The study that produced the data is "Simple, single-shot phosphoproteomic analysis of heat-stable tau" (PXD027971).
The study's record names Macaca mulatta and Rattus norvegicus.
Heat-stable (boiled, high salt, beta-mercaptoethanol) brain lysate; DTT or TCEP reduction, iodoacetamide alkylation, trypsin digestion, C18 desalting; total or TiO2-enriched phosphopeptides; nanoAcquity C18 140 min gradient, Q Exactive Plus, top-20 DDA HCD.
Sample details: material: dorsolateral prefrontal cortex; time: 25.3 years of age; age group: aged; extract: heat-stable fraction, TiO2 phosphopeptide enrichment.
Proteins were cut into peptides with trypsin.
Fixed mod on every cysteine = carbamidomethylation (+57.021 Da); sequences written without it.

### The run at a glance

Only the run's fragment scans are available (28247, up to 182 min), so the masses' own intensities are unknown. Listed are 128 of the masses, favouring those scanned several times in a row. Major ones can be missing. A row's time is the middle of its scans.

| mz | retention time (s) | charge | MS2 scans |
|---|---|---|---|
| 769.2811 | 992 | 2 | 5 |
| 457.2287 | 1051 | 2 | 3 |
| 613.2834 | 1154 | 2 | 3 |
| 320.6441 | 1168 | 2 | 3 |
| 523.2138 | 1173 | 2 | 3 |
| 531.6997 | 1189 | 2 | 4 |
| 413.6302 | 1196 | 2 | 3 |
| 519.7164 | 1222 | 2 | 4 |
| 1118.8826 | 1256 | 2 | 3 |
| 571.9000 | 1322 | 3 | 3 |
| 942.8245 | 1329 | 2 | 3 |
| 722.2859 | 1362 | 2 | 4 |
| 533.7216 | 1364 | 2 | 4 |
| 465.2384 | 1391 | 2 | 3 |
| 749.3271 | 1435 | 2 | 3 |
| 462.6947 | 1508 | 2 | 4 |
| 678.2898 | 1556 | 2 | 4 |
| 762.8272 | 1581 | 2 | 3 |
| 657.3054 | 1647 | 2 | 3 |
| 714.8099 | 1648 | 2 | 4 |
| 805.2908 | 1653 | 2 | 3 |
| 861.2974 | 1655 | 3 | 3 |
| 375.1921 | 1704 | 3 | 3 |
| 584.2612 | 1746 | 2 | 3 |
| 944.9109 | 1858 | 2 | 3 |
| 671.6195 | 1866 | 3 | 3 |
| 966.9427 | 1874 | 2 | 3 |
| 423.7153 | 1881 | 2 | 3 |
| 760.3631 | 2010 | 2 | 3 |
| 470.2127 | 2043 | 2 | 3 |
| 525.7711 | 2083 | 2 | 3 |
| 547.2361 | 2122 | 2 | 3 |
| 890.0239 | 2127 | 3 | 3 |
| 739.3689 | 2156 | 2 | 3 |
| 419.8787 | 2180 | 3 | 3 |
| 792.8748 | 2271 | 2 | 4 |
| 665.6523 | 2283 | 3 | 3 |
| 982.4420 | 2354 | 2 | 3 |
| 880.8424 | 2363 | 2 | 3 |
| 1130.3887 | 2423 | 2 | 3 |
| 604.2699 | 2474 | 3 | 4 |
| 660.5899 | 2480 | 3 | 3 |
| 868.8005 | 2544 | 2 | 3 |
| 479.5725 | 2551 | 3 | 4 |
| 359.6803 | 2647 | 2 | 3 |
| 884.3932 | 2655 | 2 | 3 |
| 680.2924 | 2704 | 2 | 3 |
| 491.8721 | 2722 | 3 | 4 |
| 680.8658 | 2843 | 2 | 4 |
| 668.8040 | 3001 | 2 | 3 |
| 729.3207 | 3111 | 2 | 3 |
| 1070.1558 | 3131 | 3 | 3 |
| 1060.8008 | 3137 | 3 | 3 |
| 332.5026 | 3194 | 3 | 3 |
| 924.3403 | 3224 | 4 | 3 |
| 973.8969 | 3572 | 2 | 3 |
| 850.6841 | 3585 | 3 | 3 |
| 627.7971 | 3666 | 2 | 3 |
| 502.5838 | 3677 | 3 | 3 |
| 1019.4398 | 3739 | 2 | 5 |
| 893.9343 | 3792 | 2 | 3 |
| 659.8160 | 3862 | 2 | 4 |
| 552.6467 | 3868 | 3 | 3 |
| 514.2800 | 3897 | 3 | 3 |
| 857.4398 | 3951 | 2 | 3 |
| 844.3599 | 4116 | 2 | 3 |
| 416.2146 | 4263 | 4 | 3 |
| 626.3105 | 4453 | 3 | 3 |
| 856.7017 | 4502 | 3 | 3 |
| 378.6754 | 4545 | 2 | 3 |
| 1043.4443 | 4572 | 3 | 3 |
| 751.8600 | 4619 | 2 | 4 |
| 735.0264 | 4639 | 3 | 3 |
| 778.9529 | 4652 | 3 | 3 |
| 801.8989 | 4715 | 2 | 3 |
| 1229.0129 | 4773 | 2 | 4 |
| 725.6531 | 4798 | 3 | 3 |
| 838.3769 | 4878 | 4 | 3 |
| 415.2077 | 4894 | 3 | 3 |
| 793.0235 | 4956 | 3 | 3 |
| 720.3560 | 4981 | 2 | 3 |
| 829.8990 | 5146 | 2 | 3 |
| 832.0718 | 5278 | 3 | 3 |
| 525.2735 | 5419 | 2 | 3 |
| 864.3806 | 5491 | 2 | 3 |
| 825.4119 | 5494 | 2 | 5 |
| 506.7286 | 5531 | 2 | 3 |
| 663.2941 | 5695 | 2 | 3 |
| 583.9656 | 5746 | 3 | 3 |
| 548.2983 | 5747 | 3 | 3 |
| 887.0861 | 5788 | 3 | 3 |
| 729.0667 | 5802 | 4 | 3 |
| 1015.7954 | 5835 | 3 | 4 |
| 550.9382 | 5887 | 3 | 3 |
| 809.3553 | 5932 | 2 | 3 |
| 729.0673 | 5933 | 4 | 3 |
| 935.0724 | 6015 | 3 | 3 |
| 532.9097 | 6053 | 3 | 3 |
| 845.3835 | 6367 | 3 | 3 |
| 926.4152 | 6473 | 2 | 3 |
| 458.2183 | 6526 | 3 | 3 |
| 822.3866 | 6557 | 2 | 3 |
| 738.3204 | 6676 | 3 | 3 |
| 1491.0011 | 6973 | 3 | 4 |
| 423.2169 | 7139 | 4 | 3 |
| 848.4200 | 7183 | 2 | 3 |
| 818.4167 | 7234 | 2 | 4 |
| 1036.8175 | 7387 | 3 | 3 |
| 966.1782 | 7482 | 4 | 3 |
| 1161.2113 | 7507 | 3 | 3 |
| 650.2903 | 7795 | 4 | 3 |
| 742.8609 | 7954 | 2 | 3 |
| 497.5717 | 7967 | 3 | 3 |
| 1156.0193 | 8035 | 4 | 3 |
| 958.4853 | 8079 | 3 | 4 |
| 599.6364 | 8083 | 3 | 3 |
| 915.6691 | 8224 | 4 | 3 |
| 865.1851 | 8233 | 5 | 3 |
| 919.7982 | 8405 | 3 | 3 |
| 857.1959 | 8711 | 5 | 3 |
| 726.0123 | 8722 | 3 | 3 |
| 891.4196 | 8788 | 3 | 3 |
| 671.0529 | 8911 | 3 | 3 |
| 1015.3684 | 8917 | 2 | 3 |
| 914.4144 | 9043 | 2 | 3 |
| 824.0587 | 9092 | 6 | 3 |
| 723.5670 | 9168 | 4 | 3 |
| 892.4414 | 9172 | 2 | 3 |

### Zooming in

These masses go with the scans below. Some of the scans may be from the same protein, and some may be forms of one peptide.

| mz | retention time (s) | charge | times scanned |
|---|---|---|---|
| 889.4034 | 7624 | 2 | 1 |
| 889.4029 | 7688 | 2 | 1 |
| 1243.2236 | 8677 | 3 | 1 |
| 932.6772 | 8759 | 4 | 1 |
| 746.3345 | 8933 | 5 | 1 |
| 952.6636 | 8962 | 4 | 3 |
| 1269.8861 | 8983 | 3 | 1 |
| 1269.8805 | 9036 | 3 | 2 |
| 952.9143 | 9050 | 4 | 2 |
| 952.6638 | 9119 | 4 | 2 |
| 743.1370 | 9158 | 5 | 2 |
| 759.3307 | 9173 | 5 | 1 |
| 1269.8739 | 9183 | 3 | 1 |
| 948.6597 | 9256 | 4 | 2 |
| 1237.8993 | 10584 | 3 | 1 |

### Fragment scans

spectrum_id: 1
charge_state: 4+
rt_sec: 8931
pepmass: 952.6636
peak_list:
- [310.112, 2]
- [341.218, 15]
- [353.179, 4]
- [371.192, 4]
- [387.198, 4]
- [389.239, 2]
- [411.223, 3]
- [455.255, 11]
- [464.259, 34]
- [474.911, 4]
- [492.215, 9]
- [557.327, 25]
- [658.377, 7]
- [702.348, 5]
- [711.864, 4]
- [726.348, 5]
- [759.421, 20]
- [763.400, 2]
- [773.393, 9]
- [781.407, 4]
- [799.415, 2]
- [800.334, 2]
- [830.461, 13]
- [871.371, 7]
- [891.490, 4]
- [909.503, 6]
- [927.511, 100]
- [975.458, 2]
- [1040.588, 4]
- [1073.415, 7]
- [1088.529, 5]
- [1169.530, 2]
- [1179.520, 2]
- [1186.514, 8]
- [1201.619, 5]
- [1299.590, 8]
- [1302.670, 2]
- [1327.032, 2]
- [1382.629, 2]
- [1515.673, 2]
Sequence: GHDLS[Phospho]PLASDILTNTS[Phospho]GSM[Oxidation]DEGDDYLPATTPALEK
Est. probability: 0.25
Not ruled out: GHDLS[Phospho]PLASDILTNTSGS[Phospho]M[Oxidation]DEGDDYLPATTPALEK, probability 0.25; GHDLS[Phospho]PLASDILTNTSGSM[Oxidation]DEGDDY[Phospho]LPATTPALEK, probability 0.20; GHDLS[Phospho]PLASDILTNT[Phospho]SGSM[Oxidation]DEGDDYLPATTPALEK, probability 0.15
Too few site-determining ions to place the modification firmly.
Protein: Microtubule-associated protein (EGK_04746, G7N8T0)
Peak annotations for the first candidate: 927.511: y9+, 464.259: y9++, 557.327: y5+, 759.421: y7+, 830.461: y8+, 455.255: y9-H2O++, 492.215: b5-H3PO4+, 773.393: b8-H3PO4+, 1186.514: b11+, 1299.590: b12+, 1073.415: b10+, 871.371: b8+, 658.377: y6+, 909.503: y9-H2O+, 702.348: b7-H3PO4+, 1201.619: b12-H3PO4+, 1088.529: b11-H3PO4+, 1040.588: y10+, 387.198: b8-H3PO4++, 371.192: PATT internal, 411.223: PALE internal, 800.334: b7+, 1302.670: b13-H3PO4+, 389.239: y3+, 975.458: b10-H3PO4+, 1382.629: b13-H2O+, 310.112: b3+

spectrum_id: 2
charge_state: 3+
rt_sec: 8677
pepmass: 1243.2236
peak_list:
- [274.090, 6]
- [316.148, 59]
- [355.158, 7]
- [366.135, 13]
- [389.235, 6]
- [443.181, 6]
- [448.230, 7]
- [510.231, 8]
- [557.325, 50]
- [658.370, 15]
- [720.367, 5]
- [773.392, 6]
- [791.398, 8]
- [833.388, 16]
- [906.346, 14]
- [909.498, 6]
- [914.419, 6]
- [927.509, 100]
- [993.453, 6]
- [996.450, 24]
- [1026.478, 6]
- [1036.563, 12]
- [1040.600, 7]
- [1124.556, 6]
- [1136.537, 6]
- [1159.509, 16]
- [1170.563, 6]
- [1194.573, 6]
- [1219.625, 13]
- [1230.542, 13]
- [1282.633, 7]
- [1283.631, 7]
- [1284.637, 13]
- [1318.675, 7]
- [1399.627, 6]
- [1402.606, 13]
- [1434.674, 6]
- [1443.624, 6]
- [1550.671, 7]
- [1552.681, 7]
Sequence: GHDLSPLASDILTNTS[Phospho]GSM[Oxidation]DEGDDYLPATTPALEK
Est. probability: 0.30
Not ruled out: GHDLSPLASDILTNTSGS[Phospho]M[Oxidation]DEGDDYLPATTPALEK, probability 0.25; GHDLSPLASDILTNT[Phospho]SGSM[Oxidation]DEGDDYLPATTPALEK, probability 0.15; GHDLSPLASDILTNTSGSM[Oxidation]DEGDDY[Phospho]LPATTPALEK, probability 0.10
Too few site-determining ions to place the modification firmly.
Protein: Microtubule-associated protein (EGK_04746, G7N8T0), if the peptide is right
Peak annotations for the first candidate: 927.509: y9+, 316.148: DLS internal, 557.325: y5+, 658.370: y6+, 1219.625: b12+, 791.398: b8+, 510.231: b5+, 1040.600: y10+, 1552.681: y29-NH3++, 1318.675: y12+, 993.453: b10+, 773.392: b8-H2O+, 389.235: y3+, 909.498: y9-H2O+, 720.367: b7+

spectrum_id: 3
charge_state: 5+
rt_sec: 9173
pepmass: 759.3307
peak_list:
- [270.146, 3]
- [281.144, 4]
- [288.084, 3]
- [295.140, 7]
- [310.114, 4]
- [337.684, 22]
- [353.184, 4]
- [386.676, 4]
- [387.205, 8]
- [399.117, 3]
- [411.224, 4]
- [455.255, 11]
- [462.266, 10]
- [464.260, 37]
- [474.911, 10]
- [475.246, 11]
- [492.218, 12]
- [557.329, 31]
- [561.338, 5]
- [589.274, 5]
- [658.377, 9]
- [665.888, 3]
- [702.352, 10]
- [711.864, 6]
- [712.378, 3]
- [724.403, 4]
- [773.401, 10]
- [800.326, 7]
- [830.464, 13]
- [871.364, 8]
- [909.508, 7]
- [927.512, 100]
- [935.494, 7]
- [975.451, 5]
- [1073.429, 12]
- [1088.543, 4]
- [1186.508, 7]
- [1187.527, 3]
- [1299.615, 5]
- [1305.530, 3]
Sequence: GHDLS[Phospho]PLASDILTNTSGS[Phospho]MDEGDDYLPATTPALEK selected as M+1
Est. probability: 0.25
Not ruled out: GHDLS[Phospho]PLASDILTNTS[Phospho]GSMDEGDDYLPATTPALEK selected as M+1, probability 0.25; GHDLS[Phospho]PLASDILTNT[Phospho]SGSMDEGDDYLPATTPALEK selected as M+1, probability 0.10; GHDLS[Phospho]PLASDILT[Phospho]NTSGSMDEGDDYLPATTPALEK selected as M+1, probability 0.10
Too few site-determining ions to place the modification firmly.
Protein: Microtubule-associated protein (EGK_04746, G7N8T0), if the peptide is right
Peak annotations for the first candidate: 927.512: y9+, 464.260: y9++, 557.329: y5+, 830.464: y8+, 492.218: b5-H3PO4+, 1073.429: b10+, 455.255: y9-H2O++, 702.352: b7-H3PO4+, 773.401: b8-H3PO4+, 658.377: y6+, 871.364: b8+, 387.205: b8-H3PO4++, 800.326: b7+, 295.140: b6-H3PO4++, 1186.508: b11+, 909.508: y9-H2O+, 589.274: b6-H3PO4+, 975.451: b10-H3PO4+, 1088.543: b11-H3PO4+, 310.114: b3+, 411.224: PALE internal, 270.146: PAT internal, 288.084: GDD internal

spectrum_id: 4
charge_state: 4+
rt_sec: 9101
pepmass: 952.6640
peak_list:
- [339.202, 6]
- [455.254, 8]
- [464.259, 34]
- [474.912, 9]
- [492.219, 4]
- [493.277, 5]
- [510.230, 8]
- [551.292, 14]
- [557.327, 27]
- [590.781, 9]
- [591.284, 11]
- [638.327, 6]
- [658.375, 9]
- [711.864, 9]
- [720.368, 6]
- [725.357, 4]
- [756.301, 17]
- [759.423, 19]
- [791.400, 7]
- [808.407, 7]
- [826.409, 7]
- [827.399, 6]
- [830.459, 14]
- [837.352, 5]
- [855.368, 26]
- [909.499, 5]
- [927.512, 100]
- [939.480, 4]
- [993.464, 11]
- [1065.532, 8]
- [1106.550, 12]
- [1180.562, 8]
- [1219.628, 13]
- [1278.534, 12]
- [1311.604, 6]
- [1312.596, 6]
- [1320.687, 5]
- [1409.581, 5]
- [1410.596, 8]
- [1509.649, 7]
Sequence: GHDLSPLASDILTNTS[Phospho]GS[Phospho]M[Oxidation]DEGDDYLPATTPALEK
Est. probability: 0.25
Not ruled out: GHDLSPLASDILTNT[Phospho]SGS[Phospho]M[Oxidation]DEGDDYLPATTPALEK, probability 0.15; GHDLSPLASDILTNT[Phospho]S[Phospho]GSM[Oxidation]DEGDDYLPATTPALEK, probability 0.15; GHDLSPLASDILTNTS[Phospho]GSM[Oxidation]DEGDDY[Phospho]LPATTPALEK, probability 0.10
Too few site-determining ions to place the modification firmly.
Protein: Microtubule-associated protein (EGK_04746, G7N8T0), if the peptide is right
Peak annotations for the first candidate: 927.512: y9+, 464.259: y9++, 557.327: y5+, 759.423: y7+, 830.459: y8+, 1219.628: b12+, 1106.550: b11+, 993.464: b10+, 658.375: y6+, 455.254: y9-H2O++, 510.230: b5+, 791.400: b8+, 720.368: b7+, 1320.687: b13+, 909.499: y9-H2O+, 492.219: b5-H2O+

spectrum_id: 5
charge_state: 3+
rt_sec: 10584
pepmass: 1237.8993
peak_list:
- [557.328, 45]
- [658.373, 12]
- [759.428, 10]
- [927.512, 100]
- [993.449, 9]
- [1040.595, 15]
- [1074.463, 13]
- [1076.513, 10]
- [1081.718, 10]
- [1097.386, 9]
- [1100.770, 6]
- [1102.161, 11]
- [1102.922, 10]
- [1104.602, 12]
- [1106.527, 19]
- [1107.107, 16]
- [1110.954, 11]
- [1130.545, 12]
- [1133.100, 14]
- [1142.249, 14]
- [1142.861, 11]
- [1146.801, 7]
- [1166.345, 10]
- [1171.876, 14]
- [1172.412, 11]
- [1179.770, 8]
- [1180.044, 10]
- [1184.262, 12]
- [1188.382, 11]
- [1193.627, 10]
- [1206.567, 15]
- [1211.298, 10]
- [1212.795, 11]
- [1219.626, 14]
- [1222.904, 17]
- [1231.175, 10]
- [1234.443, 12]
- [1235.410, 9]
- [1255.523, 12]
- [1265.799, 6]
Sequence: GHDLSPLASDILTNTSGS[Phospho]MDEGDDYLPATTPALEK
Est. probability: 0.20
Not ruled out: GHDLSPLASDILTNTS[Phospho]GSMDEGDDYLPATTPALEK, probability 0.20; GHDLSPLASDILTNT[Phospho]SGSMDEGDDYLPATTPALEK, probability 0.10; GHDLSPLASDILTNTSGSMDEGDDY[Phospho]LPATTPALEK, probability 0.05
Too few site-determining ions to place the modification firmly.
Protein: Microtubule-associated protein (EGK_04746, G7N8T0), if the peptide is right
Peak annotations for the first candidate: 927.512: y9+, 557.328: y5+, 1040.595: y10+, 1219.626: b12+, 658.373: y6+, 759.428: y7+

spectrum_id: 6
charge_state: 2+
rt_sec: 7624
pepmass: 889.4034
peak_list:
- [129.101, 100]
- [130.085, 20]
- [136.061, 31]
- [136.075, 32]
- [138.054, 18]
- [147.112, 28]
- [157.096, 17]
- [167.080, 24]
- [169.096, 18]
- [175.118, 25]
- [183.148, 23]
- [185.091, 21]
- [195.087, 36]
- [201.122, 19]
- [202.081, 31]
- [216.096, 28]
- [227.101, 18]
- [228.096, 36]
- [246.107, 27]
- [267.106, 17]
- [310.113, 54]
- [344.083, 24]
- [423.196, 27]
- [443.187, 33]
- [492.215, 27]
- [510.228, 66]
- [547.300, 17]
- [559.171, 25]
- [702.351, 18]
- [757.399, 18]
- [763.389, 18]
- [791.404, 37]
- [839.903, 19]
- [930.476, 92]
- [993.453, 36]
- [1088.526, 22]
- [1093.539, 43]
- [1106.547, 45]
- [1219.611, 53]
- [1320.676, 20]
Sequence: GHDLSPLASDILTNT[Phospho]SG
Est. probability: 0.65
Not ruled out: GHDLSPLASDILTNTS[Phospho]G, probability 0.35
Too few site-determining ions to place the modification firmly.
Protein: Microtubule-associated protein (EGK_04746, G7N8T0)
Peak annotations for the first candidate: 510.228: b5+, 310.113: b3+, 1219.611: b12+, 1106.547: b11+, 791.404: b8+, 195.087: b2+, 993.453: b10+, 216.096: TN internal, 423.196: b4+, 246.107: y3-H3PO4+, 492.215: b5-H2O+, 559.171: y5+, 167.080: SP-H2O internal, 344.083: y3+, 1088.526: b11-H2O+, 185.091: SP internal, 1320.676: b13+, 201.122: LS internal, 702.351: b7-H2O+, 157.096: SP-CO internal

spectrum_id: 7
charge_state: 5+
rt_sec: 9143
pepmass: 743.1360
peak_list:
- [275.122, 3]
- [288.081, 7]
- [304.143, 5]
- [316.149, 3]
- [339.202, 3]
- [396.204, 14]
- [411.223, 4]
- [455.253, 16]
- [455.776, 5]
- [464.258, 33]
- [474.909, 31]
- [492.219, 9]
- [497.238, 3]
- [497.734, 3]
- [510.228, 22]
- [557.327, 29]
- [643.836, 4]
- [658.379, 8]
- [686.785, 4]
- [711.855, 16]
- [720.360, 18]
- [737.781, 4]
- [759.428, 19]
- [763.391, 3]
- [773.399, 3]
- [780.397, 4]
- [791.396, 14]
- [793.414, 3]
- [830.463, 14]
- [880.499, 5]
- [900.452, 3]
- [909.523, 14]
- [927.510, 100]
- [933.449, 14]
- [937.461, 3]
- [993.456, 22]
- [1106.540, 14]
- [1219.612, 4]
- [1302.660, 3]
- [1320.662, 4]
Sequence: GHDLSPLASDILTNTS[Phospho]GSMDEGDDYLPATTPALEK
Est. probability: 0.30
Not ruled out: GHDLSPLASDILTNTSGS[Phospho]MDEGDDYLPATTPALEK, probability 0.30; GHDLSPLASDILTNT[Phospho]SGSMDEGDDYLPATTPALEK, probability 0.20; GHDLSPLASDILTNTSGSMDEGDDY[Phospho]LPATTPALEK, probability 0.05
Too few site-determining ions to place the modification firmly.
Protein: Microtubule-associated protein (EGK_04746, G7N8T0)
Peak annotations for the first candidate: 927.510: y9+, 464.258: y9++, 557.327: y5+, 993.456: b10+, 510.228: b5+, 759.428: y7+, 720.360: b7+, 455.253: y9-H2O++, 1106.540: b11+, 396.204: b8++, 830.463: y8+, 791.396: b8+, 492.219: b5-H2O+, 658.379: y6+, 288.081: GDD internal, 304.143: b6++, 1320.662: b13+, 411.223: PALE internal, 1219.612: b12+, 773.399: b8-H2O+, 316.149: DLS internal, 1302.660: b13-H2O+, 497.238: b10++

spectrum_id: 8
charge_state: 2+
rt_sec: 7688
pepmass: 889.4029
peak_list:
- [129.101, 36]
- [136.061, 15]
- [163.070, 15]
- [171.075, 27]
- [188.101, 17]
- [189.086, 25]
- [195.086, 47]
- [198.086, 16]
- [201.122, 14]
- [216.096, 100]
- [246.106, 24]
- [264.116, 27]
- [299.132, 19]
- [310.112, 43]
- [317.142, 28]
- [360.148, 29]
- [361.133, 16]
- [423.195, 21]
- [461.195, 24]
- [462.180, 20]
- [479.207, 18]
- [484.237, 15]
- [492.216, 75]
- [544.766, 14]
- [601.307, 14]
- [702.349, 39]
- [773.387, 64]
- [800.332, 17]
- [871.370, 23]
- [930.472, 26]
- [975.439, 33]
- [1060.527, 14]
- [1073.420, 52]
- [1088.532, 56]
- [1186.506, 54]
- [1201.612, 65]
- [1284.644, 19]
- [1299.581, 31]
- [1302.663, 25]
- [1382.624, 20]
Sequence: GHDLS[Phospho]PLASDILTNTSG
Est. probability: 0.99
Protein: Microtubule-associated protein (EGK_04746, G7N8T0)
Peak annotations: 216.096: TN internal, 492.216: b5-H3PO4+, 1201.612: b12-H3PO4+, 773.387: b8-H3PO4+, 1088.532: b11-H3PO4+, 1186.506: b11+, 1073.420: b10+, 195.086: b2+, 310.112: b3+, 702.349: b7-H3PO4+, 975.439: b10-H3PO4+, 1299.581: b12+, 360.148: y4-H2O+, 317.142: TNT internal, 171.075: TS-H2O internal, 264.116: y3+, 1302.663: b13-H3PO4+, 189.086: TS internal, 461.195: y5-H2O+, 246.106: y3-H2O+, 871.370: b8+, 423.195: b4+, 462.180: y5-NH3+, 1382.624: b13-H2O+, 299.132: TNT-H2O internal, 479.207: y5+, 188.101: TN-CO internal, 800.332: b7+, 198.086: TN-H2O internal, 361.133: y4-NH3+, 484.237: PLASD internal, 163.070: y2+, 544.766: b11-H3PO4++, 601.307: b12-H3PO4++

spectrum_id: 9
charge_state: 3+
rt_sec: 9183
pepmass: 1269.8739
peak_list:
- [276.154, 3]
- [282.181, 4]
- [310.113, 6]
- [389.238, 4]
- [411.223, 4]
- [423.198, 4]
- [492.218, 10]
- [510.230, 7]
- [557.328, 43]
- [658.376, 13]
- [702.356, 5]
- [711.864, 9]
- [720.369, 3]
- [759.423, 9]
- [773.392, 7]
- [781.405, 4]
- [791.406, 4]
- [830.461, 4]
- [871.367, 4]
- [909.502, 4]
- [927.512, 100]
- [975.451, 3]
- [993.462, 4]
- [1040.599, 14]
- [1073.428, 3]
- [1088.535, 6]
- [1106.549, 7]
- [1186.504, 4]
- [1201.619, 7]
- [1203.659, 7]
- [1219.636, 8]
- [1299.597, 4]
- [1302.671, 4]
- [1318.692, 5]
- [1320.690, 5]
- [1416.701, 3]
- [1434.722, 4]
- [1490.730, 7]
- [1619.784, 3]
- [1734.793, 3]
Sequence: GHDLSPLASDILTNTS[Phospho]GS[Phospho]M[Oxidation]DEGDDYLPATTPALEK
Est. probability: 0.45
Not ruled out: GHDLSPLASDILTNT[Phospho]S[Phospho]GSM[Oxidation]DEGDDYLPATTPALEK, probability 0.20; GHDLSPLASDILTNT[Phospho]SGS[Phospho]M[Oxidation]DEGDDYLPATTPALEK, probability 0.15
Too few site-determining ions to place the modification firmly.
Protein: Microtubule-associated protein (EGK_04746, G7N8T0)
Peak annotations for the first candidate: 927.512: y9+, 557.328: y5+, 1040.599: y10+, 658.376: y6+, 492.218: b5-H2O+, 759.423: y7+, 1219.636: b12+, 510.230: b5+, 1203.659: y11+, 1106.549: b11+, 1490.730: y14+, 773.392: b8-H2O+, 1201.619: b12-H2O+, 310.113: b3+, 1088.535: b11-H2O+, 702.356: b7-H2O+, 1318.692: y12+, 1320.690: b13+, 993.462: b10+, 909.502: y9-H2O+, 791.406: b8+, 830.461: y8+, 389.238: y3+, 411.223: PALE internal, 282.181: PLA internal, 423.198: b4+, 1434.722: b14+, 1302.671: b13-H2O+, 1619.784: y15+, 276.154: y2+, 975.451: b10-H2O+, 720.369: b7+, 1416.701: b14-H2O+, 1734.793: y16+

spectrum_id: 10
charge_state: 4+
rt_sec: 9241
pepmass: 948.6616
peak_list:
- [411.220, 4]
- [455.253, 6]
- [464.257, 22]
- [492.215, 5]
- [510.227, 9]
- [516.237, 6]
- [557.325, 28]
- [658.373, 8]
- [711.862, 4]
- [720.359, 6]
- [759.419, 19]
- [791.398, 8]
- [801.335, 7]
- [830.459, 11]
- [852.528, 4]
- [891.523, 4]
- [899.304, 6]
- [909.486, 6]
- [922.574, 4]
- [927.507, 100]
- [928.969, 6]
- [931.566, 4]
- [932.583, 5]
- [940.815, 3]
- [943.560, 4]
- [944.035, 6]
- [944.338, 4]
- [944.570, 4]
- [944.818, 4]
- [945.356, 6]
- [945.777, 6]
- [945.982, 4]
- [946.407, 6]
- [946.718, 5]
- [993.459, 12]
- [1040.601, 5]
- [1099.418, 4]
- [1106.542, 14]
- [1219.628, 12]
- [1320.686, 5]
Sequence: GHDLSPLASDILTNTS[Phospho]GS[Phospho]MDEGDDYLPATTPALEK
Est. probability: 0.30
Not ruled out: GHDLSPLASDILTNT[Phospho]SGS[Phospho]MDEGDDYLPATTPALEK, probability 0.15; GHDLSPLASDILTNT[Phospho]S[Phospho]GSMDEGDDYLPATTPALEK, probability 0.15; GHDLSPLASDILTNTS[Phospho]GSMDEGDDY[Phospho]LPATTPALEK, probability 0.05
Too few site-determining ions to place the modification firmly.
Protein: Microtubule-associated protein (EGK_04746, G7N8T0), if the peptide is right
Peak annotations for the first candidate: 927.507: y9+, 557.325: y5+, 464.257: y9++, 759.419: y7+, 1106.542: b11+, 1219.628: b12+, 993.459: b10+, 830.459: y8+, 510.227: b5+, 791.398: b8+, 658.373: y6+, 455.253: y9-H2O++, 720.359: b7+, 1040.601: y10+, 492.215: b5-H2O+, 411.220: PALE internal

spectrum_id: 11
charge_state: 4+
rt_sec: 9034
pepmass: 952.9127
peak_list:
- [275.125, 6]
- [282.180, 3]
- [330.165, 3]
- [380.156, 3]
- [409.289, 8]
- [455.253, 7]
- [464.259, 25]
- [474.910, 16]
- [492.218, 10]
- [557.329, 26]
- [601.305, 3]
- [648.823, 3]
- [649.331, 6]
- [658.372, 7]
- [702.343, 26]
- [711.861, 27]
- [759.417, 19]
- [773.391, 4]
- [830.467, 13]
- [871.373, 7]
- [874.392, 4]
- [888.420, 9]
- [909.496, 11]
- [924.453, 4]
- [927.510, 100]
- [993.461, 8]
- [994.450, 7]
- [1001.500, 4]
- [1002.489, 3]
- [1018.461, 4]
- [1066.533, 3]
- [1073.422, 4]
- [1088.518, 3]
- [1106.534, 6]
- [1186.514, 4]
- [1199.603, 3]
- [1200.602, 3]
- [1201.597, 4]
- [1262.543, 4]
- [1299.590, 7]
Sequence: GHDLS[Phospho]PLASDILTNTS[Phospho]GSM[Oxidation]DEGDDYLPATTPALEK selected as M+1
Est. probability: 0.25
Not ruled out: GHDLS[Phospho]PLASDILTNTSGS[Phospho]M[Oxidation]DEGDDYLPATTPALEK selected as M+1, probability 0.25; GHDLS[Phospho]PLASDILTNT[Phospho]SGSM[Oxidation]DEGDDYLPATTPALEK selected as M+1, probability 0.15; GHDLS[Phospho]PLASDILTNTSGSM[Oxidation]DEGDDY[Phospho]LPATTPALEK selected as M+1, probability 0.10
Too few site-determining ions to place the modification firmly.
Protein: Microtubule-associated protein (EGK_04746, G7N8T0), if the peptide is right
Peak annotations for the first candidate: 927.510: y9+, 557.329: y5+, 702.343: b7-H3PO4+, 464.259: y9++, 759.417: y7+, 830.467: y8+, 909.496: y9-H2O+, 492.218: b5-H3PO4+, 871.373: b8+, 455.253: y9-H2O++, 1299.590: b12+, 658.372: y6+, 1073.422: b10+, 1186.514: b11+, 773.391: b8-H3PO4+, 1088.518: b11-H3PO4+, 601.305: b12-H3PO4++, 282.180: PLA internal

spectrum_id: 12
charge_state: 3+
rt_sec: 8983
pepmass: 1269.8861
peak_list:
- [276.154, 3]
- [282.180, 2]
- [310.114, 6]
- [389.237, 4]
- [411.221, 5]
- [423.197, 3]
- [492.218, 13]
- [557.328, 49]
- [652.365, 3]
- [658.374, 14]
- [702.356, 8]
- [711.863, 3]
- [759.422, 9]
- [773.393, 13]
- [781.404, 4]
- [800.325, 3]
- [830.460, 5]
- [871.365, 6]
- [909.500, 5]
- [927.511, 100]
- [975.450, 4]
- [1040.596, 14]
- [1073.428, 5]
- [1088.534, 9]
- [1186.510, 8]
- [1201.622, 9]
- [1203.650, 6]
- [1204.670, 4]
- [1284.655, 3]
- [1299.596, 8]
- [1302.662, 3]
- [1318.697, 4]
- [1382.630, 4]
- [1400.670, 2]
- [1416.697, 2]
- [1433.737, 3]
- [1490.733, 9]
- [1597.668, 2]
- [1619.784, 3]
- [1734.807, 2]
Sequence: GHDLS[Phospho]PLASDILTNTS[Phospho]GSM[Oxidation]DEGDDYLPATTPALEK
Est. probability: 0.40
Not ruled out: GHDLS[Phospho]PLASDILTNTSGS[Phospho]M[Oxidation]DEGDDYLPATTPALEK, probability 0.30; GHDLS[Phospho]PLASDILTNT[Phospho]SGSM[Oxidation]DEGDDYLPATTPALEK, probability 0.20; GHDLS[Phospho]PLASDILT[Phospho]NTSGSM[Oxidation]DEGDDYLPATTPALEK, probability 0.05
Too few site-determining ions to place the modification firmly.
Protein: Microtubule-associated protein (EGK_04746, G7N8T0)
Peak annotations for the first candidate: 927.511: y9+, 557.328: y5+, 658.374: y6+, 1040.596: y10+, 773.393: b8-H3PO4+, 492.218: b5-H3PO4+, 759.422: y7+, 1201.622: b12-H3PO4+, 1088.534: b11-H3PO4+, 1490.733: y14+, 1299.596: b12+, 702.356: b7-H3PO4+, 1186.510: b11+, 1203.650: y11+, 871.365: b8+, 310.114: b3+, 1073.428: b10+, 411.221: PALE internal, 830.460: y8+, 909.500: y9-H2O+, 1318.697: y12+, 1382.630: b13-H2O+, 389.237: y3+, 975.450: b10-H3PO4+, 423.197: b4+, 1302.662: b13-H3PO4+, 800.325: b7+, 276.154: y2+, 1619.784: y15+, 282.180: PLA internal, 1416.697: b14-H3PO4+, 1734.807: y16+

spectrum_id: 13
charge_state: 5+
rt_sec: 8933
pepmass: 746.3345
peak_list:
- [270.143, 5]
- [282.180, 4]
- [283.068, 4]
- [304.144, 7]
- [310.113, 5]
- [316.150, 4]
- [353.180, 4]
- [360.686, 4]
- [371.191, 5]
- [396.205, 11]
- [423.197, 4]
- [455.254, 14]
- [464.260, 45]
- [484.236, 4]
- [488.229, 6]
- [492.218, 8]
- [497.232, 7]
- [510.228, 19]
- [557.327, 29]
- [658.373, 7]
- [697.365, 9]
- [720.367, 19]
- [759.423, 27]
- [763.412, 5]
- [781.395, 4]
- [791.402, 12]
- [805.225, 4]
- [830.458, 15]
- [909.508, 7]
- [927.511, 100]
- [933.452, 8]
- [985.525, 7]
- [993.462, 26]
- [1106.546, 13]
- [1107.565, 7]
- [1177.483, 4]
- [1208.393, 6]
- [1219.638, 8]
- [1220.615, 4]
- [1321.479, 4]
Sequence: GHDLSPLASDILTNTS[Phospho]GSM[Oxidation]DEGDDYLPATTPALEK
Est. probability: 0.25
Not ruled out: GHDLSPLASDILTNTSGS[Phospho]M[Oxidation]DEGDDYLPATTPALEK, probability 0.25; GHDLSPLASDILTNT[Phospho]SGSM[Oxidation]DEGDDYLPATTPALEK, probability 0.15; GHDLSPLASDILTNTSGSM[Oxidation]DEGDDY[Phospho]LPATTPALEK, probability 0.10
Too few site-determining ions to place the modification firmly.
Protein: Microtubule-associated protein (EGK_04746, G7N8T0), if the peptide is right
Peak annotations for the first candidate: 927.511: y9+, 464.260: y9++, 557.327: y5+, 759.423: y7+, 993.462: b10+, 510.228: b5+, 720.367: b7+, 830.458: y8+, 455.254: y9-H2O++, 1106.546: b11+, 791.402: b8+, 396.205: b8++, 1219.638: b12+, 492.218: b5-H2O+, 909.508: y9-H2O+, 304.144: b6++, 658.373: y6+, 497.232: b10++, 488.229: b10-H2O++, 310.113: b3+, 763.412: a8+, 270.143: PAT internal, 371.191: PATT internal, 484.236: PLASD internal, 282.180: PLA internal, 316.150: DLS internal, 423.197: b4+, 360.686: b7++

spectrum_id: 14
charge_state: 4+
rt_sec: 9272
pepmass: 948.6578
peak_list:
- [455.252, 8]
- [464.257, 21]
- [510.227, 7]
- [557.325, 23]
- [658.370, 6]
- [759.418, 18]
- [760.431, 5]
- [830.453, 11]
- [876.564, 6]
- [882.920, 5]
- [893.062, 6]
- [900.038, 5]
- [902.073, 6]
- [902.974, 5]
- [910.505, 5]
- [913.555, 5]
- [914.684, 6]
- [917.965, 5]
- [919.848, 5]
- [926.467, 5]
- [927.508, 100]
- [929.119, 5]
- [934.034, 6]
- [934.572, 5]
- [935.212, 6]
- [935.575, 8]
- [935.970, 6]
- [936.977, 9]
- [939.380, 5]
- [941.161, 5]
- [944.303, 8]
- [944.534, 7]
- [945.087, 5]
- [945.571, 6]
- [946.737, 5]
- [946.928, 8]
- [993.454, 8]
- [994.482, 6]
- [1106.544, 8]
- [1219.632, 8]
Sequence: GHDLSPLASDILTNTS[Phospho]GS[Phospho]MDEGDDYLPATTPALEK
Est. probability: 0.20
Not ruled out: GHDLSPLASDILTNT[Phospho]SGS[Phospho]MDEGDDYLPATTPALEK, probability 0.10; GHDLSPLASDILTNT[Phospho]S[Phospho]GSMDEGDDYLPATTPALEK, probability 0.10; GHDLSPLASDILT[Phospho]NTSGS[Phospho]MDEGDDYLPATTPALEK, probability 0.10
Too few site-determining ions to place the modification firmly.
Protein: Microtubule-associated protein (EGK_04746, G7N8T0), if the peptide is right
Peak annotations for the first candidate: 927.508: y9+, 557.325: y5+, 464.257: y9++, 759.418: y7+, 830.453: y8+, 1106.544: b11+, 1219.632: b12+, 993.454: b10+, 455.252: y9-H2O++, 510.227: b5+, 658.370: y6+

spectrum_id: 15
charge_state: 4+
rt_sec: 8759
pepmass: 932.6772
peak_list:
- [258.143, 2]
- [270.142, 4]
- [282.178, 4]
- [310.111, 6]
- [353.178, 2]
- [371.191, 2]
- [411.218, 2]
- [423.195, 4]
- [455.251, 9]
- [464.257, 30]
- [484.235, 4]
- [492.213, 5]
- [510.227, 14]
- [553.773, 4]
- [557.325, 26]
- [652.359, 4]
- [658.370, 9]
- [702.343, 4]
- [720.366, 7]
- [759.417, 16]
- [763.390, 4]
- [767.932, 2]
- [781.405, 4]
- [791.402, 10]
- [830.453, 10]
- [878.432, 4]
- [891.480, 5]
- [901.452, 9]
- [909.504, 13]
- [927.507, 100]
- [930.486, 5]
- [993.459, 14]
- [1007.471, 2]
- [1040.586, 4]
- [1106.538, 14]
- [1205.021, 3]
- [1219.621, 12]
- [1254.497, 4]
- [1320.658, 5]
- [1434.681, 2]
Sequence: GHDLSPLASDILTNTS[Phospho]GSM[Oxidation]DEGDDYLPATTPALEK
Est. probability: 0.35
Not ruled out: GHDLSPLASDILTNTSGS[Phospho]M[Oxidation]DEGDDYLPATTPALEK, probability 0.30; GHDLSPLASDILTNT[Phospho]SGSM[Oxidation]DEGDDYLPATTPALEK, probability 0.20
Too few site-determining ions to place the modification firmly.
Protein: Microtubule-associated protein (EGK_04746, G7N8T0)
Peak annotations for the first candidate: 927.507: y9+, 464.257: y9++, 557.325: y5+, 759.417: y7+, 1106.538: b11+, 510.227: b5+, 993.459: b10+, 909.504: y9-H2O+, 1219.621: b12+, 830.453: y8+, 791.402: b8+, 658.370: y6+, 455.251: y9-H2O++, 720.366: b7+, 310.111: b3+, 492.213: b5-H2O+, 1320.658: b13+, 484.235: PLASD internal, 270.142: PAT internal, 553.773: b11++, 423.195: b4+, 1040.586: y10+, 878.432: b9+, 282.178: PLA internal, 258.143: y2-H2O+, 411.218: PALE internal, 371.191: PATT internal

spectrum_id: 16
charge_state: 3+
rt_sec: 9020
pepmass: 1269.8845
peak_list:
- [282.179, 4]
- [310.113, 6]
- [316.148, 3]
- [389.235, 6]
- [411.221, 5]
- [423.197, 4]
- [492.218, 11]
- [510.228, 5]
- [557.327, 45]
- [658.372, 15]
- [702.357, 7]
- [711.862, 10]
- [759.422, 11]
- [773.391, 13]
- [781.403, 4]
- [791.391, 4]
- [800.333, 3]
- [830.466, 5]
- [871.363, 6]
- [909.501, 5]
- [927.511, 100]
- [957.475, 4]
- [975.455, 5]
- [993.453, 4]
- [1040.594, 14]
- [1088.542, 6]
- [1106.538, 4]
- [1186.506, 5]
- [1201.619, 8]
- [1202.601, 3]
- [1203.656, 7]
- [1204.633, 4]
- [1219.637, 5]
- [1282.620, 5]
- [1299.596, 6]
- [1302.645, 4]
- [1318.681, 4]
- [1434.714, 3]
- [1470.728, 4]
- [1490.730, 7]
Sequence: GHDLS[Phospho]PLASDILTNTSGS[Phospho]M[Oxidation]DEGDDYLPATTPALEK
Est. probability: 0.35
Not ruled out: GHDLS[Phospho]PLASDILTNTS[Phospho]GSM[Oxidation]DEGDDYLPATTPALEK, probability 0.35; GHDLS[Phospho]PLASDILTNT[Phospho]SGSM[Oxidation]DEGDDYLPATTPALEK, probability 0.15; GHDLS[Phospho]PLASDILT[Phospho]NTSGSM[Oxidation]DEGDDYLPATTPALEK, probability 0.05
Too few site-determining ions to place the modification firmly.
Protein: Microtubule-associated protein (EGK_04746, G7N8T0)
Peak annotations for the first candidate: 927.511: y9+, 557.327: y5+, 658.372: y6+, 1040.594: y10+, 773.391: b8-H3PO4+, 492.218: b5-H3PO4+, 759.422: y7+, 1201.619: b12-H3PO4+, 702.357: b7-H3PO4+, 1490.730: y14+, 1203.656: y11+, 1088.542: b11-H3PO4+, 1299.596: b12+, 389.235: y3+, 310.113: b3+, 871.363: b8+, 909.501: y9-H2O+, 1186.506: b11+, 411.221: PALE internal, 975.455: b10-H3PO4+, 1318.681: y12+, 423.197: b4+, 282.179: PLA internal, 316.148: SDI internal, 800.333: b7+

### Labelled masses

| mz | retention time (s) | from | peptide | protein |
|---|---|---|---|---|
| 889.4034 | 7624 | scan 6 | GHDLSPLASDILTNT[Phospho]SG (site uncertain) | Microtubule-associated protein (G7N8T0) |
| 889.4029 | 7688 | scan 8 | GHDLS[Phospho]PLASDILTNTSG | Microtubule-associated protein (G7N8T0) |
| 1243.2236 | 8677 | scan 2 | GHDLSPLASDILTNTS[Phospho]GSM[Oxidation]DEGDDYLPATTPALEK (only a guess) | Microtubule-associated protein (G7N8T0), if the peptide is right |
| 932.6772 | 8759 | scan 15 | GHDLSPLASDILTNTS[Phospho]GSM[Oxidation]DEGDDYLPATTPALEK (site uncertain) | Microtubule-associated protein (G7N8T0) |
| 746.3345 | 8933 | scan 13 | GHDLSPLASDILTNTS[Phospho]GSM[Oxidation]DEGDDYLPATTPALEK (only a guess) | Microtubule-associated protein (G7N8T0), if the peptide is right |
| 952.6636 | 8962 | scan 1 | GHDLS[Phospho]PLASDILTNTS[Phospho]GSM[Oxidation]DEGDDYLPATTPALEK (site uncertain) | Microtubule-associated protein (G7N8T0) |
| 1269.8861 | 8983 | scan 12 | GHDLS[Phospho]PLASDILTNTS[Phospho]GSM[Oxidation]DEGDDYLPATTPALEK (site uncertain) | Microtubule-associated protein (G7N8T0) |
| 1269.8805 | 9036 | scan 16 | GHDLS[Phospho]PLASDILTNTSGS[Phospho]M[Oxidation]DEGDDYLPATTPALEK (site uncertain) | Microtubule-associated protein (G7N8T0) |
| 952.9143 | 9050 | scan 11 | GHDLS[Phospho]PLASDILTNTS[Phospho]GSM[Oxidation]DEGDDYLPATTPALEK selected as M+1 (only a guess) | Microtubule-associated protein (G7N8T0), if the peptide is right |
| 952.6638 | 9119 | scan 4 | GHDLSPLASDILTNTS[Phospho]GS[Phospho]M[Oxidation]DEGDDYLPATTPALEK (only a guess) | Microtubule-associated protein (G7N8T0), if the peptide is right |
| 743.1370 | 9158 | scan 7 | GHDLSPLASDILTNTS[Phospho]GSMDEGDDYLPATTPALEK (site uncertain) | Microtubule-associated protein (G7N8T0) |
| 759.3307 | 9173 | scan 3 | GHDLS[Phospho]PLASDILTNTSGS[Phospho]MDEGDDYLPATTPALEK selected as M+1 (only a guess) | Microtubule-associated protein (G7N8T0), if the peptide is right |
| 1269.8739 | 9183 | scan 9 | GHDLSPLASDILTNTS[Phospho]GS[Phospho]M[Oxidation]DEGDDYLPATTPALEK (site uncertain) | Microtubule-associated protein (G7N8T0) |
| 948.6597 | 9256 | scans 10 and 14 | GHDLSPLASDILTNTS[Phospho]GS[Phospho]MDEGDDYLPATTPALEK (only a guess) | Microtubule-associated protein (G7N8T0), if the peptide is right |
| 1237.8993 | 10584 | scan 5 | GHDLSPLASDILTNTSGS[Phospho]MDEGDDYLPATTPALEK (only a guess) | Microtubule-associated protein (G7N8T0), if the peptide is right |

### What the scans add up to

- Scans 1, 6, 7, 8, 9, 12, 15 and 16: 2 peptides of Microtubule-associated protein (EGK_04746, G7N8T0). These scans cover residues 721-755 of its 1827 residues. Scans 2, 3, 4, 5, 10, 11, 13 and 14 may belong here too.